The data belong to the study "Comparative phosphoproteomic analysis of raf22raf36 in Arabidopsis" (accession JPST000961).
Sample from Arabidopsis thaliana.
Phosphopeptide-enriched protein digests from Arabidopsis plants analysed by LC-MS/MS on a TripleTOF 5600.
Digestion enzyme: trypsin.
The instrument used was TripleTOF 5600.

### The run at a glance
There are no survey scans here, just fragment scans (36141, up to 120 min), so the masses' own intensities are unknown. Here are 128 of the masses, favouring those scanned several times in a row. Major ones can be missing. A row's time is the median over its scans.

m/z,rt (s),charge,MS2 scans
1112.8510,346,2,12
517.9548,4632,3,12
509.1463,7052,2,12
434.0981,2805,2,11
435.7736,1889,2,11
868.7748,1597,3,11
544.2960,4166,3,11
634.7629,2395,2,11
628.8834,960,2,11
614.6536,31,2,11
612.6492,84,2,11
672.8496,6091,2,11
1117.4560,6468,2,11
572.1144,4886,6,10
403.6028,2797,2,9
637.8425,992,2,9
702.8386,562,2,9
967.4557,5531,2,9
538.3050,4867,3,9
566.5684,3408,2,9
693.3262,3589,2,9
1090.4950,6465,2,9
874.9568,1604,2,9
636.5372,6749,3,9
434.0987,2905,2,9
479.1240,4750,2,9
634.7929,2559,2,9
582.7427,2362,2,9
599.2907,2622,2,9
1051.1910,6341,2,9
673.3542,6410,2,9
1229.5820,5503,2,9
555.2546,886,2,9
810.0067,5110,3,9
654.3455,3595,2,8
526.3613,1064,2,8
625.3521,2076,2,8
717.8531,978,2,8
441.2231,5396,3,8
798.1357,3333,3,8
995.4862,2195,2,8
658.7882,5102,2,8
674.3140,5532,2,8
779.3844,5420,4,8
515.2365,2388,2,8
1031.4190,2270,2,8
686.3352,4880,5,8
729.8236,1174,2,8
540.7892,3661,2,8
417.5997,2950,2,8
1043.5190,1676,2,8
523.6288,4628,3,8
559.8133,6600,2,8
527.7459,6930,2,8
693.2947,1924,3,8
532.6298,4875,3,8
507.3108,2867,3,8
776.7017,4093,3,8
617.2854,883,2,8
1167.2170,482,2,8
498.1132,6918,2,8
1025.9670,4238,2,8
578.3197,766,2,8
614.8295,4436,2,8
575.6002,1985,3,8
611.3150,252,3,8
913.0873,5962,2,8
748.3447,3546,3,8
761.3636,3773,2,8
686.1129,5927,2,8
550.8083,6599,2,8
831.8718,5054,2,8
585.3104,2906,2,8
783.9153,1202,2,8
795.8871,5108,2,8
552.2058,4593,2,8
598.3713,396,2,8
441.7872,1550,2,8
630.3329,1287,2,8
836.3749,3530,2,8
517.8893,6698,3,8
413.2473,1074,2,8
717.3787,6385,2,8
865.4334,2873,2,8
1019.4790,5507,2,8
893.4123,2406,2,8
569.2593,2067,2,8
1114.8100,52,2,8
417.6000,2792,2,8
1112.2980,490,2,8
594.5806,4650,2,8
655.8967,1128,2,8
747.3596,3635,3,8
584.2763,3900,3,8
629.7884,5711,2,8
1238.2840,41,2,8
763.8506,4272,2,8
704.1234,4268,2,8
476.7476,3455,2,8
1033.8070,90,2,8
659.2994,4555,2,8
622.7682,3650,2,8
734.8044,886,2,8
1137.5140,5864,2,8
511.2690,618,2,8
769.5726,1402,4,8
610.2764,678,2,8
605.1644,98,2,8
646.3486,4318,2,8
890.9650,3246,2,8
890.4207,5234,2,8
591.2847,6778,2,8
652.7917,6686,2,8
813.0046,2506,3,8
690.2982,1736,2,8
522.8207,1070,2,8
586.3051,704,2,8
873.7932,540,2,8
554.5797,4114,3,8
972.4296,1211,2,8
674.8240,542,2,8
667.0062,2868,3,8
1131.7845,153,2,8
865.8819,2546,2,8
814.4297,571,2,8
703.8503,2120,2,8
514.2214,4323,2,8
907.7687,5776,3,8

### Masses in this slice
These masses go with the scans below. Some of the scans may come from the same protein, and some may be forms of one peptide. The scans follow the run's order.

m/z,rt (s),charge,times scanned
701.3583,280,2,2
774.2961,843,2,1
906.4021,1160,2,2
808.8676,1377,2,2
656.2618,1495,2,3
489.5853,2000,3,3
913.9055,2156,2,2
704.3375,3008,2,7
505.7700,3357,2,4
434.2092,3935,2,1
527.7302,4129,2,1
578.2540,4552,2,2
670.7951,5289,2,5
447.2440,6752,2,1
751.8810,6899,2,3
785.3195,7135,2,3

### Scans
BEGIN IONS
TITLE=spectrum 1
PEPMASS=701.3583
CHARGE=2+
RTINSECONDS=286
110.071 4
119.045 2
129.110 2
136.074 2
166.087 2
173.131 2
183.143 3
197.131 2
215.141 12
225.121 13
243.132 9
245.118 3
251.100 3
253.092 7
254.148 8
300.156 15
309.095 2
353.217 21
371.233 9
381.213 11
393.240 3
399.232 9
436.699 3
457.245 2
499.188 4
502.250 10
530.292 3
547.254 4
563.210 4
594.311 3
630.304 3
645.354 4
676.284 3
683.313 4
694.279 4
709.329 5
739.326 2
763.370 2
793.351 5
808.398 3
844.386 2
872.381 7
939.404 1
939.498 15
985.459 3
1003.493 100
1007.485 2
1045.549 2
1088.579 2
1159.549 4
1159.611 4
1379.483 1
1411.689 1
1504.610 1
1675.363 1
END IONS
Fragment assignments: y4 at 547.254 | y5 at 694.279 | y6 at 793.351 | y8 at 1003.493 | y8++ at 502.250 | b2 at 243.132 | b3 at 300.156 | b4 at 399.232 | y5-H2O at 676.284 | y8-CH4SO at 939.498 | b2-H2O at 225.121 | b4-H2O at 381.213 | a2 at 215.141 | VP internal at 197.131 | HD internal at 253.092 | GVP internal at 254.148 | PIVM[Oxidation] internal at 457.245 | PIVM[Oxidation]H internal at 594.311 | immonium H at 110.071 | immonium Y at 136.074
Best hit: ELGVPIVM[Oxidation]HDYL (prob. 0.99)
From: Ribulose bisphosphate carboxylase large chain (rbcL, O03042) (or a close relative)

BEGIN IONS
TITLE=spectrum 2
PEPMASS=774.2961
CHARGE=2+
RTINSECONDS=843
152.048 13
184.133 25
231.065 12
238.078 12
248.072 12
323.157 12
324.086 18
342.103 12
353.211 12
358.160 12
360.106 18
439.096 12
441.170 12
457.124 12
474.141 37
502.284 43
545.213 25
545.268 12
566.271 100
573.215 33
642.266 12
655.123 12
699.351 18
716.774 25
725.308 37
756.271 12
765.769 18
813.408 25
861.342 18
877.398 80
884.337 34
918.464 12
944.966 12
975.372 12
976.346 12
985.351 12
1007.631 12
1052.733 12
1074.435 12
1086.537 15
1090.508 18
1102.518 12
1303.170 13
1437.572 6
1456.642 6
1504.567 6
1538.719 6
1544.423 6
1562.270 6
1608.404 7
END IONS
Fragment assignments: y4 at 566.271 | y6 at 861.342 | y7 at 975.372 | y8 at 1074.435 | y11++ at 716.774 | b2 at 231.065 | b3 at 360.106 | b4 at 474.141 | b5 at 573.215 | y7-H3PO4 at 877.398 | y9-H3PO4 at 1090.508 | b4-NH3 at 457.124 | b7-H3PO4 at 756.271 | b8-H3PO4 at 884.337 | parent-H3PO4++ at 725.308 | parent-NH3++ at 765.769
Best hit: DDENVNS[Phospho]QPFM[Oxidation]R (prob. 0.99)
From: Ribulose bisphosphate carboxylase large chain (rbcL, O03042) (or a close relative)

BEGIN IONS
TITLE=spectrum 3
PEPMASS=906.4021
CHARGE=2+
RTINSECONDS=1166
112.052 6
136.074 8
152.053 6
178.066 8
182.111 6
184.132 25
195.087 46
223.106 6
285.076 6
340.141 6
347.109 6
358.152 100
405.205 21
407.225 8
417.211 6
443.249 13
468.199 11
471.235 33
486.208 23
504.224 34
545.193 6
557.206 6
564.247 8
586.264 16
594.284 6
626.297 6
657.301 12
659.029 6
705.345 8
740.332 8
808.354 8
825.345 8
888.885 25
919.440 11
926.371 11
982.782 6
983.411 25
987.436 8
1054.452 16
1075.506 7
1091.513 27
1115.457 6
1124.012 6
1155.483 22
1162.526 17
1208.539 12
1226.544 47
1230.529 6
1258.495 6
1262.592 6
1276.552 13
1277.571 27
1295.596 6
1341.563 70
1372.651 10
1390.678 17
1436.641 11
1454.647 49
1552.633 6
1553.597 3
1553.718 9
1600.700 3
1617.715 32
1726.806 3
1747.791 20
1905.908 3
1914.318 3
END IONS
Fragment assignments: y3 at 407.225 | y6 at 825.345 | y8 at 983.411 | y9 at 1054.452 | y10 at 1155.483 | y11 at 1226.544 | y12 at 1341.563 | y13 at 1454.647 | y14 at 1617.715 | b2 at 195.087 | b3 at 358.152 | b4 at 471.235 | b5 at 586.264 | b6 at 657.301 | b10 at 987.436 | b12 at 1276.552 | b14 at 1552.633 | y11-H2O at 1208.539 | y12-CH4SO at 1277.571 | y13-H2O at 1436.641 | y14-CH4SO at 1553.718 | y14-NH3 at 1600.700 | b3-H2O at 340.141 | b7-H2O at 740.332 | b12-H2O at 1258.495 | immonium Y at 136.074
Best hit: GHYLN[Deamidated]ATAGTC[Carbamidomethyl]EEM[Oxidation]IK (prob. 0.50); alternatively GHYLN[Deamidated]ATAGTC[Carbamidomethyl]EEM[Oxidation]LK (prob. 0.50)
The I/L forms fit the peaks equally well.
From: Ribulose bisphosphate carboxylase large chain (rbcL, O03042) (or a close relative)

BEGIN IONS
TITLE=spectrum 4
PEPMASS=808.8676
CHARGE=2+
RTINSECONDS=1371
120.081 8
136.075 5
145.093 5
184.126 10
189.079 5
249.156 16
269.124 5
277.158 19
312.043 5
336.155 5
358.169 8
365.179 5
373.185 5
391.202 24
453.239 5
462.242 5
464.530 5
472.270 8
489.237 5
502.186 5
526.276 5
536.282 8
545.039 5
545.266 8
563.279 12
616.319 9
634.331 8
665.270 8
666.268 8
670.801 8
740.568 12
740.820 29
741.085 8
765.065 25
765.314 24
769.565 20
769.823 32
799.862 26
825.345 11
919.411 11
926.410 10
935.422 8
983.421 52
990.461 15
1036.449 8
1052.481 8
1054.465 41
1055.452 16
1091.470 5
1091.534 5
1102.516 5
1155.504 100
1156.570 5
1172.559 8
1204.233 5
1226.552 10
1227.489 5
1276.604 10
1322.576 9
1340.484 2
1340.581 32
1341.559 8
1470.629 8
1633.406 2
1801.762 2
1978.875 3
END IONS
Fragment assignments: y4 at 536.282 | y6 at 825.345 | y7 at 926.410 | y8 at 983.421 | y9 at 1054.465 | y10 at 1155.504 | y11 at 1226.552 | y12 at 1340.581 | y12++ at 670.801 | b2 at 277.158 | b3 at 391.202 | b4 at 462.242 | b5 at 563.279 | b6 at 634.331 | b13 at 1470.629 | y9-CH4SO at 990.461 | y9-H2O at 1036.449 | y12-CH4SO at 1276.604 | y12-H2O at 1322.576 | b3-H2O at 373.185 | b5-H2O at 545.266 | b6-H2O at 616.319 | a2 at 249.156 | parent-H2O++ at 799.862 | immonium Y at 136.075
Best hit: YLNATAGTC[Carbamidomethyl]EEM[Oxidation]IK (prob. 0.50); alternatively YLNATAGTC[Carbamidomethyl]EEM[Oxidation]LK (prob. 0.50)
The I/L forms fit the peaks equally well.
From: Ribulose bisphosphate carboxylase large chain (rbcL, O03042) (or a close relative)

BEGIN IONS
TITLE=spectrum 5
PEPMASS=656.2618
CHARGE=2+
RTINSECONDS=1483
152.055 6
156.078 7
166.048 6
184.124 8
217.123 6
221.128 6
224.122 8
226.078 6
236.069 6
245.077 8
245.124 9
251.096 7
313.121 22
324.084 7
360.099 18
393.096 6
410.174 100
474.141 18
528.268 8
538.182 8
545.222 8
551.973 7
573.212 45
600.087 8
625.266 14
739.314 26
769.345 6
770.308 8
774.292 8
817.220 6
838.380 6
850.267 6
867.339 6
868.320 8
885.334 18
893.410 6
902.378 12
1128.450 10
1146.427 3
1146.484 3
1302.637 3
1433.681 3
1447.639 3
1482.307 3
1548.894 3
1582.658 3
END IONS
Compared with scan 2, the neutral mass is about 236.07 Da lighter. Shared peaks include that scan's b3, b4 and b5. Shifted by that mass: that scan's y6 to 625.266 (y5 here), y7 to 739.314 (y6 here), y8 to 838.380 (y7 here).
Fragment assignments: y2 at 313.121 | y3 at 410.174 | y5 at 625.266 | y6 at 739.314 | y7 at 838.380 | b3 at 360.099 | b4 at 474.141 | b5 at 573.212 | b7 at 774.292 | b10 at 1146.484 | b8-NH3 at 885.334 | b10-H2O at 1128.450 | a5 at 545.222 | DE internal at 245.077
Best hit: DDENVNSQPFM[Oxidation] (prob. 0.99)
From: Ribulose bisphosphate carboxylase large chain (rbcL, O03042) (or a close relative)

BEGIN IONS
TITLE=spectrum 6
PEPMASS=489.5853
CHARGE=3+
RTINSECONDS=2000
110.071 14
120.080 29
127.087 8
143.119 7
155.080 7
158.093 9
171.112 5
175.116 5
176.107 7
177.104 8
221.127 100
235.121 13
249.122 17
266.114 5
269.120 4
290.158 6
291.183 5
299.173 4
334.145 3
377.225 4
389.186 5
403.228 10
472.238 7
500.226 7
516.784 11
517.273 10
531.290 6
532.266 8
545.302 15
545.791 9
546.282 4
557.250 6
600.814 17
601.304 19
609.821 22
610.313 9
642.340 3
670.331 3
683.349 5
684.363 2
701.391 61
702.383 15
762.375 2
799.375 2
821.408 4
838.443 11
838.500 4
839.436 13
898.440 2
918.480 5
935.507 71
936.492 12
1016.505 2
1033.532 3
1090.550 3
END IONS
Fragment assignments: y1 at 175.116 | y3 at 403.228 | y4 at 532.266 | y6 at 702.383 | y7 at 839.436 | y8 at 936.492 | y9 at 1033.532 | y9++ at 517.273 | y10 at 1090.550 | y10++ at 545.791 | y11++ at 609.821 | y12++ at 683.349 | b2 at 249.122 | y1-NH3 at 158.093 | y6-H2O at 684.363 | y8-H2O at 918.480 | y9-NH3 at 1016.505 | y11-H2O++ at 600.814 | y11-NH3++ at 601.304 | a2 at 221.127 | GP-CO internal at 127.087 | GI-CO internal at 143.119 | GP internal at 155.080 | GI internal at 171.112 | immonium H at 110.071 | immonium F at 120.080
Best hit: TFQGPPHGIQ[Deamidated]VER (prob. 0.75); alternatively TFQ[Deamidated]GPPHGIQVER (prob. 0.05)
Same sequence; the site is what is uncertain.
From: Ribulose bisphosphate carboxylase large chain (rbcL, O03042), if the peptide is right

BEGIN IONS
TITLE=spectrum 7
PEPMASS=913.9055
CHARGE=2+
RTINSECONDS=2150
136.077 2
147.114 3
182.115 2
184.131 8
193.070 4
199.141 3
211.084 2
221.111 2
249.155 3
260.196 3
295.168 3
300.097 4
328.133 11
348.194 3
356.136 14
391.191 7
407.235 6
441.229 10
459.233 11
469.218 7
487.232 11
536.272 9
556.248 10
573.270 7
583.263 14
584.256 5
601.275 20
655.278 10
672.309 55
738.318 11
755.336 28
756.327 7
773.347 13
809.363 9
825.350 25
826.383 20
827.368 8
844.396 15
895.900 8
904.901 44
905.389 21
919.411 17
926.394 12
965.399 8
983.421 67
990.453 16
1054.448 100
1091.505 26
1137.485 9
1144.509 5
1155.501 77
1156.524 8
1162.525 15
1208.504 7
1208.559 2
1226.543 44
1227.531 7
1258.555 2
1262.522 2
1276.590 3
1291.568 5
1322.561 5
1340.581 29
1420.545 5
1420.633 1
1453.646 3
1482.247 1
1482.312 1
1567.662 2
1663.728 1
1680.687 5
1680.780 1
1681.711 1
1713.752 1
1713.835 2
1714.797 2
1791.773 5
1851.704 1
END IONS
Fragment assignments: y1 at 147.114 | y2 at 260.196 | y3 at 407.235 | y4 at 536.272 | y6 at 825.350 | y7 at 926.394 | y8 at 983.421 | y9 at 1054.448 | y10 at 1155.501 | y11 at 1226.543 | y12 at 1340.581 | y13 at 1453.646 | b2 at 211.084 | b4 at 487.232 | b5 at 601.275 | b6 at 672.309 | b7 at 773.347 | b8 at 844.396 | b15 at 1680.687 | y8-H2O at 965.399 | y9-CH4SO at 990.453 | y10-CH4SO at 1091.505 | y10-H2O at 1137.485 | y12-CH4SO at 1276.590 | y12-H2O at 1322.561 | b2-H2O at 193.070 | b3-H2O at 356.136 | b4-H2O at 469.218 | b5-H2O at 583.263 | b5-NH3 at 584.256 | b6-NH3 at 655.278 | b7-H2O at 755.336 | b7-NH3 at 756.327 | b8-H2O at 826.383 | b8-NH3 at 827.368 | a4 at 459.233 | parent-H2O++ at 904.901 | parent-NH3++ at 905.389 | immonium Y at 136.077
Best hit: GH[Oxidation]YLNATAGTC[Carbamidomethyl]EEM[Oxidation]IK (prob. 0.35); alternatively GH[Oxidation]YLNATAGTC[Carbamidomethyl]EEM[Oxidation]LK (prob. 0.35)
The I/L forms fit the peaks equally well.
From: Ribulose bisphosphate carboxylase large chain (rbcL, O03042) (or a close relative), if the peptide is right

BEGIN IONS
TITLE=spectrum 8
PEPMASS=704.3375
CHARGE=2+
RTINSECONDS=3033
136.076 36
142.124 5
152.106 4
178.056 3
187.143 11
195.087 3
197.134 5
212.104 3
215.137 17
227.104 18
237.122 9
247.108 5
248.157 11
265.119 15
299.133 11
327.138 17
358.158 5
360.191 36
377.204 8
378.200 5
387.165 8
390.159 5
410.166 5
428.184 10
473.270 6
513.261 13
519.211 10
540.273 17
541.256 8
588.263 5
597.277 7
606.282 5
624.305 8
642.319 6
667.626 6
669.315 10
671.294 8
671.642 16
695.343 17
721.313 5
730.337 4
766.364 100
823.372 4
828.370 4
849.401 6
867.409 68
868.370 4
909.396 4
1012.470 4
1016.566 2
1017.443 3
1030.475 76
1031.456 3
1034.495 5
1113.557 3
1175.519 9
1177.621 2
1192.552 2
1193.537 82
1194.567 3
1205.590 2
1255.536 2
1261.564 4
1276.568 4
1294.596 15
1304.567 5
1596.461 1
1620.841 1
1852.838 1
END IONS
Fragment assignments: y2 at 248.157 | y3 at 377.204 | y4 at 540.273 | y5 at 669.315 | y6 at 766.364 | y7 at 867.409 | y8 at 1030.475 | y9 at 1193.537 | y9++ at 597.277 | y10 at 1294.596 | b2 at 215.137 | b3 at 378.200 | b4 at 541.256 | b5 at 642.319 | b8 at 1031.456 | b10 at 1261.564 | y7-H2O at 849.401 | y8-H2O at 1012.470 | y9-H2O at 1175.519 | y9-H2O++ at 588.263 | y10-H2O at 1276.568 | b3-H2O at 360.191 | b5-H2O at 624.305 | a2 at 187.143 | parent-H2O++ at 695.343 | PE internal at 227.104 | TY-CO internal at 237.122 | TY-H2O internal at 247.108 | TY internal at 265.119 | TYY internal at 428.184 | PEYE internal at 519.211 | immonium Y at 136.076
Best hit: LTYYTPEYETK (prob. 0.99)
From: Ribulose bisphosphate carboxylase large chain (rbcL, O03042)

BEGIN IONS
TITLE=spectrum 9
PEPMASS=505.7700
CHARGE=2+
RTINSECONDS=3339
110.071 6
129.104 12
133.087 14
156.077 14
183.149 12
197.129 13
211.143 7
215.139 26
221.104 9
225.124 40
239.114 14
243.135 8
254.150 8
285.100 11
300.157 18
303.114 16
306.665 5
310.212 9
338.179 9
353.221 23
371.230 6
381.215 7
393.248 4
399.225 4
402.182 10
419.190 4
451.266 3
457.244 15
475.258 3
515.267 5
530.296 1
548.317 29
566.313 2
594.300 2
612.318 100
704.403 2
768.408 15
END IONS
Compared with scan 1, this peptide measures about 391.18 Da lighter. Recurring here: that scan's b2, b3 and b4. Moved by the same mass, divided by the ion's charge: that scan's y4 to 156.077 (y1 here), y6 to 402.182 (y3 here), y8 to 612.318 (y5 here), y8++ to 306.665 (y5++ here).
Fragment assignments: y1 at 156.077 | y2 at 303.114 | y3 at 402.182 | y4 at 515.267 | y5 at 612.318 | y5++ at 306.665 | y7 at 768.408 | b2 at 243.135 | b3 at 300.157 | b4 at 399.225 | y2-CH4SO at 239.114 | y2-H2O at 285.100 | y4-CH4SO at 451.266 | y5-CH4SO at 548.317 | b2-H2O at 225.124 | b4-H2O at 381.215 | a2 at 215.139 | a4 at 371.230 | VP internal at 197.129 | GVP internal at 254.150 | VPI internal at 310.212 | immonium H at 110.071
Best hit: ELGVPIVM[Oxidation]H (prob. 0.99)
From: Ribulose bisphosphate carboxylase large chain (rbcL, O03042) (or a close relative)

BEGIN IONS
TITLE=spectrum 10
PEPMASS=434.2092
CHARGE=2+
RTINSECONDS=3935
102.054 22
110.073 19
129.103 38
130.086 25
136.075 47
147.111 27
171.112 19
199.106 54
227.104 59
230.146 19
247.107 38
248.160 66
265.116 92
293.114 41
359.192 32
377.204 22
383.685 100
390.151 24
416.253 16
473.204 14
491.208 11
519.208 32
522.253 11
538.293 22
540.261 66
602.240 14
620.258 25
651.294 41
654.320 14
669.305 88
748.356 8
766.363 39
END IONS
Compared with scan 8, the neutral mass is about 540.26 Da lighter. Recurring here: scan 8's y2, y3, y4, y5 and y6. Shifted by that mass: scan 8's b8 to 491.208 (b4 here).
Fragment assignments: y1 at 147.111 | y2 at 248.160 | y3 at 377.204 | y4 at 540.261 | y5 at 669.305 | y6 at 766.363 | y6++ at 383.685 | b2 at 199.106 | b4 at 491.208 | b5 at 620.258 | y1-H2O at 129.103 | y1-NH3 at 130.086 | y2-H2O at 230.146 | y3-H2O at 359.192 | y4-H2O at 522.253 | y5-H2O at 651.294 | y6-H2O at 748.356 | b4-H2O at 473.204 | b5-H2O at 602.240 | a2 at 171.112 | PE internal at 227.104 | EY-CO internal at 265.116 | EY internal at 293.114 | PEYE internal at 519.208 | immonium E at 102.054 | immonium Y at 136.075
Best hit: TPEYETK (prob. 0.99)
From: Ribulose bisphosphate carboxylase large chain (rbcL, O03042)

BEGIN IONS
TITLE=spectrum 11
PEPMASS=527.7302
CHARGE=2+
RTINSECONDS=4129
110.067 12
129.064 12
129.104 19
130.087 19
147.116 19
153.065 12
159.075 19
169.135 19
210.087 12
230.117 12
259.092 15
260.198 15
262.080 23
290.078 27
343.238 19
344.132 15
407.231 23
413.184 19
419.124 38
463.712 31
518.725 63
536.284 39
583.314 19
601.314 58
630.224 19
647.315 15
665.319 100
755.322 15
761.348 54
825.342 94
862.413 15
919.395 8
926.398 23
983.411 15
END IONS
Fragment assignments: y2 at 260.198 | y3 at 407.231 | y4 at 536.284 | y5 at 665.319 | y6 at 825.342 | y6++ at 413.184 | y7 at 926.398 | y8 at 983.411 | b2 at 129.064 | b3 at 230.117 | y1-H2O at 129.104 | y1-NH3 at 130.087 | y3-CH4SO at 343.238 | y5-H2O at 647.315 | y6-CH4SO at 761.348 | b6-H2O at 630.224 | parent-H2O++ at 518.725 | EE internal at 259.092 | C[Carbamidomethyl]EE internal at 419.124
Best hit: AGTC[Carbamidomethyl]EEM[Oxidation]IK (prob. 0.50); alternatively AGTC[Carbamidomethyl]EEM[Oxidation]LK (prob. 0.50)
The I/L forms fit the peaks equally well.
From: Ribulose bisphosphate carboxylase large chain (rbcL, O03042) (or a close relative)

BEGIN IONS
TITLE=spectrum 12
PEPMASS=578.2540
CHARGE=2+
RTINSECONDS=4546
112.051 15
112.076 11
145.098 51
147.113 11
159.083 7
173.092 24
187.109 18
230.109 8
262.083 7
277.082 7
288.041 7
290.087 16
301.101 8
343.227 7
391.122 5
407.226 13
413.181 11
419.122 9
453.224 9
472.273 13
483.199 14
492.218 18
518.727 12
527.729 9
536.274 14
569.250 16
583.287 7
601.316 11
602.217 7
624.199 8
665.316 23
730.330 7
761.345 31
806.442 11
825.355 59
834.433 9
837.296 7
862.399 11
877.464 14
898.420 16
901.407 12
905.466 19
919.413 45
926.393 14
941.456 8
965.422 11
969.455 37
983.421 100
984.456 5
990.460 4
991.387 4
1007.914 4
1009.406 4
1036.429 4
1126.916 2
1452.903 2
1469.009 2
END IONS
Fragment assignments: y1 at 147.113 | y3 at 407.226 | y4 at 536.274 | y5 at 665.316 | y6 at 825.355 | y6++ at 413.181 | y7 at 926.393 | y8 at 983.421 | y8++ at 492.218 | y9++ at 527.729 | b2 at 173.092 | b9 at 1009.406 | y5-CH4SO at 601.316 | y6-CH4SO at 761.345 | y7-CH4SO at 862.399 | y8-H2O at 965.422 | y8-H2O++ at 483.199 | y9-CH4SO at 990.460 | y9-H2O at 1036.429 | y9-H2O++ at 518.727 | b6-H2O at 602.217 | b9-H2O at 991.387 | a2 at 145.098 | parent-H2O++ at 569.250 | C[Carbamidomethyl]EE internal at 419.122
Best hit: TAGTC[Carbamidomethyl]EEM[Oxidation]IK (prob. 0.50); alternatively TAGTC[Carbamidomethyl]EEM[Oxidation]LK (prob. 0.50)
The I/L forms fit the peaks equally well.
From: Ribulose bisphosphate carboxylase large chain (rbcL, O03042) (or a close relative)

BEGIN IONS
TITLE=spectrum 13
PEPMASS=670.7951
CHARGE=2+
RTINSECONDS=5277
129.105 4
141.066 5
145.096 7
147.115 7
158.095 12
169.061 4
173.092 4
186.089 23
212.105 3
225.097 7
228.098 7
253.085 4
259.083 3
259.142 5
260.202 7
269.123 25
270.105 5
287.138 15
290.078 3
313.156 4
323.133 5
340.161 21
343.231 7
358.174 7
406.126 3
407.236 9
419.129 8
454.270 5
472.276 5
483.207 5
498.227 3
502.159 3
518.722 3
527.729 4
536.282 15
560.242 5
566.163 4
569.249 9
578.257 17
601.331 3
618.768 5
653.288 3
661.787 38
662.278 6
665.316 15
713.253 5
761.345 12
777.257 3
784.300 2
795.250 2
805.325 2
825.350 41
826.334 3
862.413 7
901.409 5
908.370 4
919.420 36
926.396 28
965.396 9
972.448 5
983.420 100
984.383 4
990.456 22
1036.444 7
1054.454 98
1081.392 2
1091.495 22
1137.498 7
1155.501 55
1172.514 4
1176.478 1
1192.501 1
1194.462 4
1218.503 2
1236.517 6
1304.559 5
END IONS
Fragment assignments: y1 at 147.115 | y2 at 260.202 | y3 at 407.236 | y4 at 536.282 | y5 at 665.316 | y6 at 825.350 | y7 at 926.396 | y8 at 983.420 | y9 at 1054.454 | y9++ at 527.729 | y10 at 1155.501 | y10++ at 578.257 | b2 at 186.089 | b3 at 287.138 | b4 at 358.174 | b8 at 805.325 | b10 at 1081.392 | b11 at 1194.462 | y4-CH4SO at 472.276 | y7-H2O at 908.370 | y8-CH4SO at 919.420 | y8-H2O at 965.396 | y8-H2O++ at 483.207 | y9-CH4SO at 990.456 | y9-H2O at 1036.444 | y9-H2O++ at 518.722 | y10-H2O at 1137.498 | y10-H2O++ at 569.249 | b2-NH3 at 169.061 | b3-H2O at 269.123 | b3-NH3 at 270.105 | b4-H2O at 340.161 | b6-H2O at 498.227 | b11-H2O at 1176.478 | a2 at 158.095 | a3 at 259.142 | parent-H2O++ at 661.787 | parent-NH3++ at 662.278 | AT-CO internal at 145.096 | AT internal at 173.092 | EEM[Oxidation] internal at 406.126 | C[Carbamidomethyl]EEM[Oxidation] internal at 566.163
Best hit: NATAGTC[Carbamidomethyl]EEM[Oxidation]IK (prob. 0.50); alternatively NATAGTC[Carbamidomethyl]EEM[Oxidation]LK (prob. 0.50)
The I/L forms fit the peaks equally well.
From: Ribulose bisphosphate carboxylase large chain (rbcL, O03042) (or a close relative)

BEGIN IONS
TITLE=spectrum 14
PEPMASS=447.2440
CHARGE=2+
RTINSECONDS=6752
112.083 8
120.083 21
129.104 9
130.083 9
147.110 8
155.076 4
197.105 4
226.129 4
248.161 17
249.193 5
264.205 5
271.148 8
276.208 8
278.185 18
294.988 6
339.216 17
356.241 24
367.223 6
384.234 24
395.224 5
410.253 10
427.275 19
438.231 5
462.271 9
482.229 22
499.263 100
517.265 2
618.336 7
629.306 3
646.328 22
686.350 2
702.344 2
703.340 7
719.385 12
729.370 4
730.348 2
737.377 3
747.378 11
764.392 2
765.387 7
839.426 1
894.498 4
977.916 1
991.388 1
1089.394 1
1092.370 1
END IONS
Fragment assignments: y1 at 147.110 | y2 at 248.161 | y3 at 395.224 | y7 at 737.377 | b3 at 271.148 | b4 at 384.234 | b5 at 499.263 | b6 at 646.328 | b7 at 747.378 | y7-H2O at 719.385 | b2-NH3 at 197.105 | b5-NH3 at 482.229 | b6-NH3 at 629.306 | b7-H2O at 729.370 | b7-NH3 at 730.348 | a4 at 356.241 | a6 at 618.336 | immonium F at 120.083
Best hit: RGGLDFTK (prob. 0.99)
From: Ribulose bisphosphate carboxylase large chain (rbcL, O03042)

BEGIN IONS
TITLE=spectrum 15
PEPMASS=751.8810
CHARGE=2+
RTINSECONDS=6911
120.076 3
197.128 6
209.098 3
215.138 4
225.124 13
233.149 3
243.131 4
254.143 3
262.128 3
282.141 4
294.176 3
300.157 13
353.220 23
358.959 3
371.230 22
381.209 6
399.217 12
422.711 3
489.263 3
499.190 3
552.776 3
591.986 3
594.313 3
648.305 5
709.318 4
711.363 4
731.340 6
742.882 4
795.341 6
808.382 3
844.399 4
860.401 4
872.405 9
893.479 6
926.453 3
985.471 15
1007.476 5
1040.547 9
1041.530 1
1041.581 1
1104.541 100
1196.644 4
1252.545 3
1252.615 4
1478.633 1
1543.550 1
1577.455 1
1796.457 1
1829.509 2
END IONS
Against scan 1, the neutral mass is about 101.05 Da heavier. Recurring here: that scan's b2 and b3. Shifted by that mass, divided by the ion's charge: that scan's y4 to 648.305 (y5 here), y5 to 795.341 (y6 here), y8 to 1104.541 (y9 here), y8++ to 552.776 (y9++ here).
Fragment assignments: y2 at 233.149 | y5 at 648.305 | y6 at 795.341 | y8 at 1007.476 | y9 at 1104.541 | y9++ at 552.776 | b2 at 243.131 | b3 at 300.157 | b4 at 399.217 | y6-CH4SO at 731.340 | y9-CH4SO at 1040.547 | b2-H2O at 225.124 | b3-H2O at 282.141 | b4-H2O at 381.209 | b11-H2O at 1252.615 | a2 at 215.138 | a4 at 371.230 | parent-H2O++ at 742.882 | VP internal at 197.128
Best hit: ELGVPIVM[Oxidation]HDYLT (prob. 0.99)
From: Ribulose bisphosphate carboxylase large chain (rbcL, O03042)

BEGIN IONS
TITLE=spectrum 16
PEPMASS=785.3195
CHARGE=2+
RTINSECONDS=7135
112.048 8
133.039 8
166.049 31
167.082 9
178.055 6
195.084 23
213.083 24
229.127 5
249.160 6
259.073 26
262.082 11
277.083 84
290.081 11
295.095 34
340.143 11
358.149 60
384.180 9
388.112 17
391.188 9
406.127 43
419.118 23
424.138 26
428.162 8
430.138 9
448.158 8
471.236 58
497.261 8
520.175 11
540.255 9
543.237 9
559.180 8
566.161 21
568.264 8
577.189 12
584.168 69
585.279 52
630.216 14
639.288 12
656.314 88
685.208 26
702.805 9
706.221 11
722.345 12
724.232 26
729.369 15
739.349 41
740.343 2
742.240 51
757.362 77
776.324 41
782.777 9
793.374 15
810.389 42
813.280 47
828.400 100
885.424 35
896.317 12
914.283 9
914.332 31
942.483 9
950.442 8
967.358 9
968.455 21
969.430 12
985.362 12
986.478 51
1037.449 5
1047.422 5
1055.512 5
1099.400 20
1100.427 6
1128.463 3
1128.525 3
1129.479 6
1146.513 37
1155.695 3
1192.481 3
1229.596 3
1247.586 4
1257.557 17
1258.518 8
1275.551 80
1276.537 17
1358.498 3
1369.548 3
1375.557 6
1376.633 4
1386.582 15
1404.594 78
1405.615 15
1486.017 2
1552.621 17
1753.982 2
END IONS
Fragment assignments: y2 at 295.095 | y3 at 424.138 | y4 at 584.168 | y5 at 685.208 | y6 at 742.240 | y7 at 813.280 | y8 at 914.332 | y9 at 985.362 | y10 at 1099.400 | y12 at 1375.557 | b2 at 195.084 | b3 at 358.149 | b4 at 471.236 | b5 at 585.279 | b6 at 656.314 | b7 at 757.362 | b8 at 828.400 | b9 at 885.424 | b10 at 986.478 | b11 at 1146.513 | b12 at 1275.551 | b13 at 1404.594 | b13++ at 702.805 | y2-H2O at 277.083 | y3-H2O at 406.127 | y4-CH4SO at 520.175 | y4-H2O at 566.161 | y6-H2O at 724.232 | y8-H2O at 896.317 | y9-H2O at 967.358 | y12-NH3 at 1358.498 | b3-H2O at 340.143 | b6-NH3 at 639.288 | b7-H2O at 739.349 | b7-NH3 at 740.343 | b8-H2O at 810.389 | b10-H2O at 968.455 | b10-NH3 at 969.430 | b11-NH3 at 1129.479 | b12-NH3 at 1258.518 | b13-H2O at 1386.582 | a7 at 729.369 | parent-H2O++ at 776.324 | C[Carbamidomethyl]E internal at 290.081
Best hit: GHYLNATAGTC[Carbamidomethyl]EEM[Oxidation] (prob. 0.99)
From: Ribulose bisphosphate carboxylase large chain (rbcL, O03042) (or a close relative)

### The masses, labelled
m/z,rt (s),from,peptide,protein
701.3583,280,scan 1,ELGVPIVM[Oxidation]HDYL,rbcL (or a close relative)
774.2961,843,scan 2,DDENVNS[Phospho]QPFM[Oxidation]R,rbcL (or a close relative)
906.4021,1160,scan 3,GHYLN[Deamidated]ATAGTC[Carbamidomethyl]EEM[Oxidation]IK (I or L uncertain),rbcL (or a close relative)
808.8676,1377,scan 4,YLNATAGTC[Carbamidomethyl]EEM[Oxidation]IK (I or L uncertain),rbcL (or a close relative)
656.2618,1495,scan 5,DDENVNSQPFM[Oxidation],rbcL (or a close relative)
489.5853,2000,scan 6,TFQGPPHGIQ[Deamidated]VER (uncertain),"rbcL, if the peptide is right"
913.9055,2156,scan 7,GH[Oxidation]YLNATAGTC[Carbamidomethyl]EEM[Oxidation]IK (only a guess),"rbcL (or a close relative), if the peptide is right"
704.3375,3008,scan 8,LTYYTPEYETK,rbcL
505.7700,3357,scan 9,ELGVPIVM[Oxidation]H,rbcL (or a close relative)
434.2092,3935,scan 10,TPEYETK,rbcL
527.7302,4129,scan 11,AGTC[Carbamidomethyl]EEM[Oxidation]IK (I or L uncertain),rbcL (or a close relative)
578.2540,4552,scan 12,TAGTC[Carbamidomethyl]EEM[Oxidation]IK (I or L uncertain),rbcL (or a close relative)
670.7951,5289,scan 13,NATAGTC[Carbamidomethyl]EEM[Oxidation]IK (I or L uncertain),rbcL (or a close relative)
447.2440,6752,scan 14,RGGLDFTK,rbcL
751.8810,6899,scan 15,ELGVPIVM[Oxidation]HDYLT,rbcL
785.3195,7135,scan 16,GHYLNATAGTC[Carbamidomethyl]EEM[Oxidation],rbcL (or a close relative)

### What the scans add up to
- Scans 1, 2, 3, 4, 5, 8, 9, 10, 11, 12, 13, 14, 15 and 16: 14 peptides of Ribulose bisphosphate carboxylase large chain (rbcL, O03042). These scans cover residues 22-32, 194-213, 237-252 and 259-271 of its 479 residues. 10 of the peptides could also come from a close relative. Scans 6 and 7 may belong here too.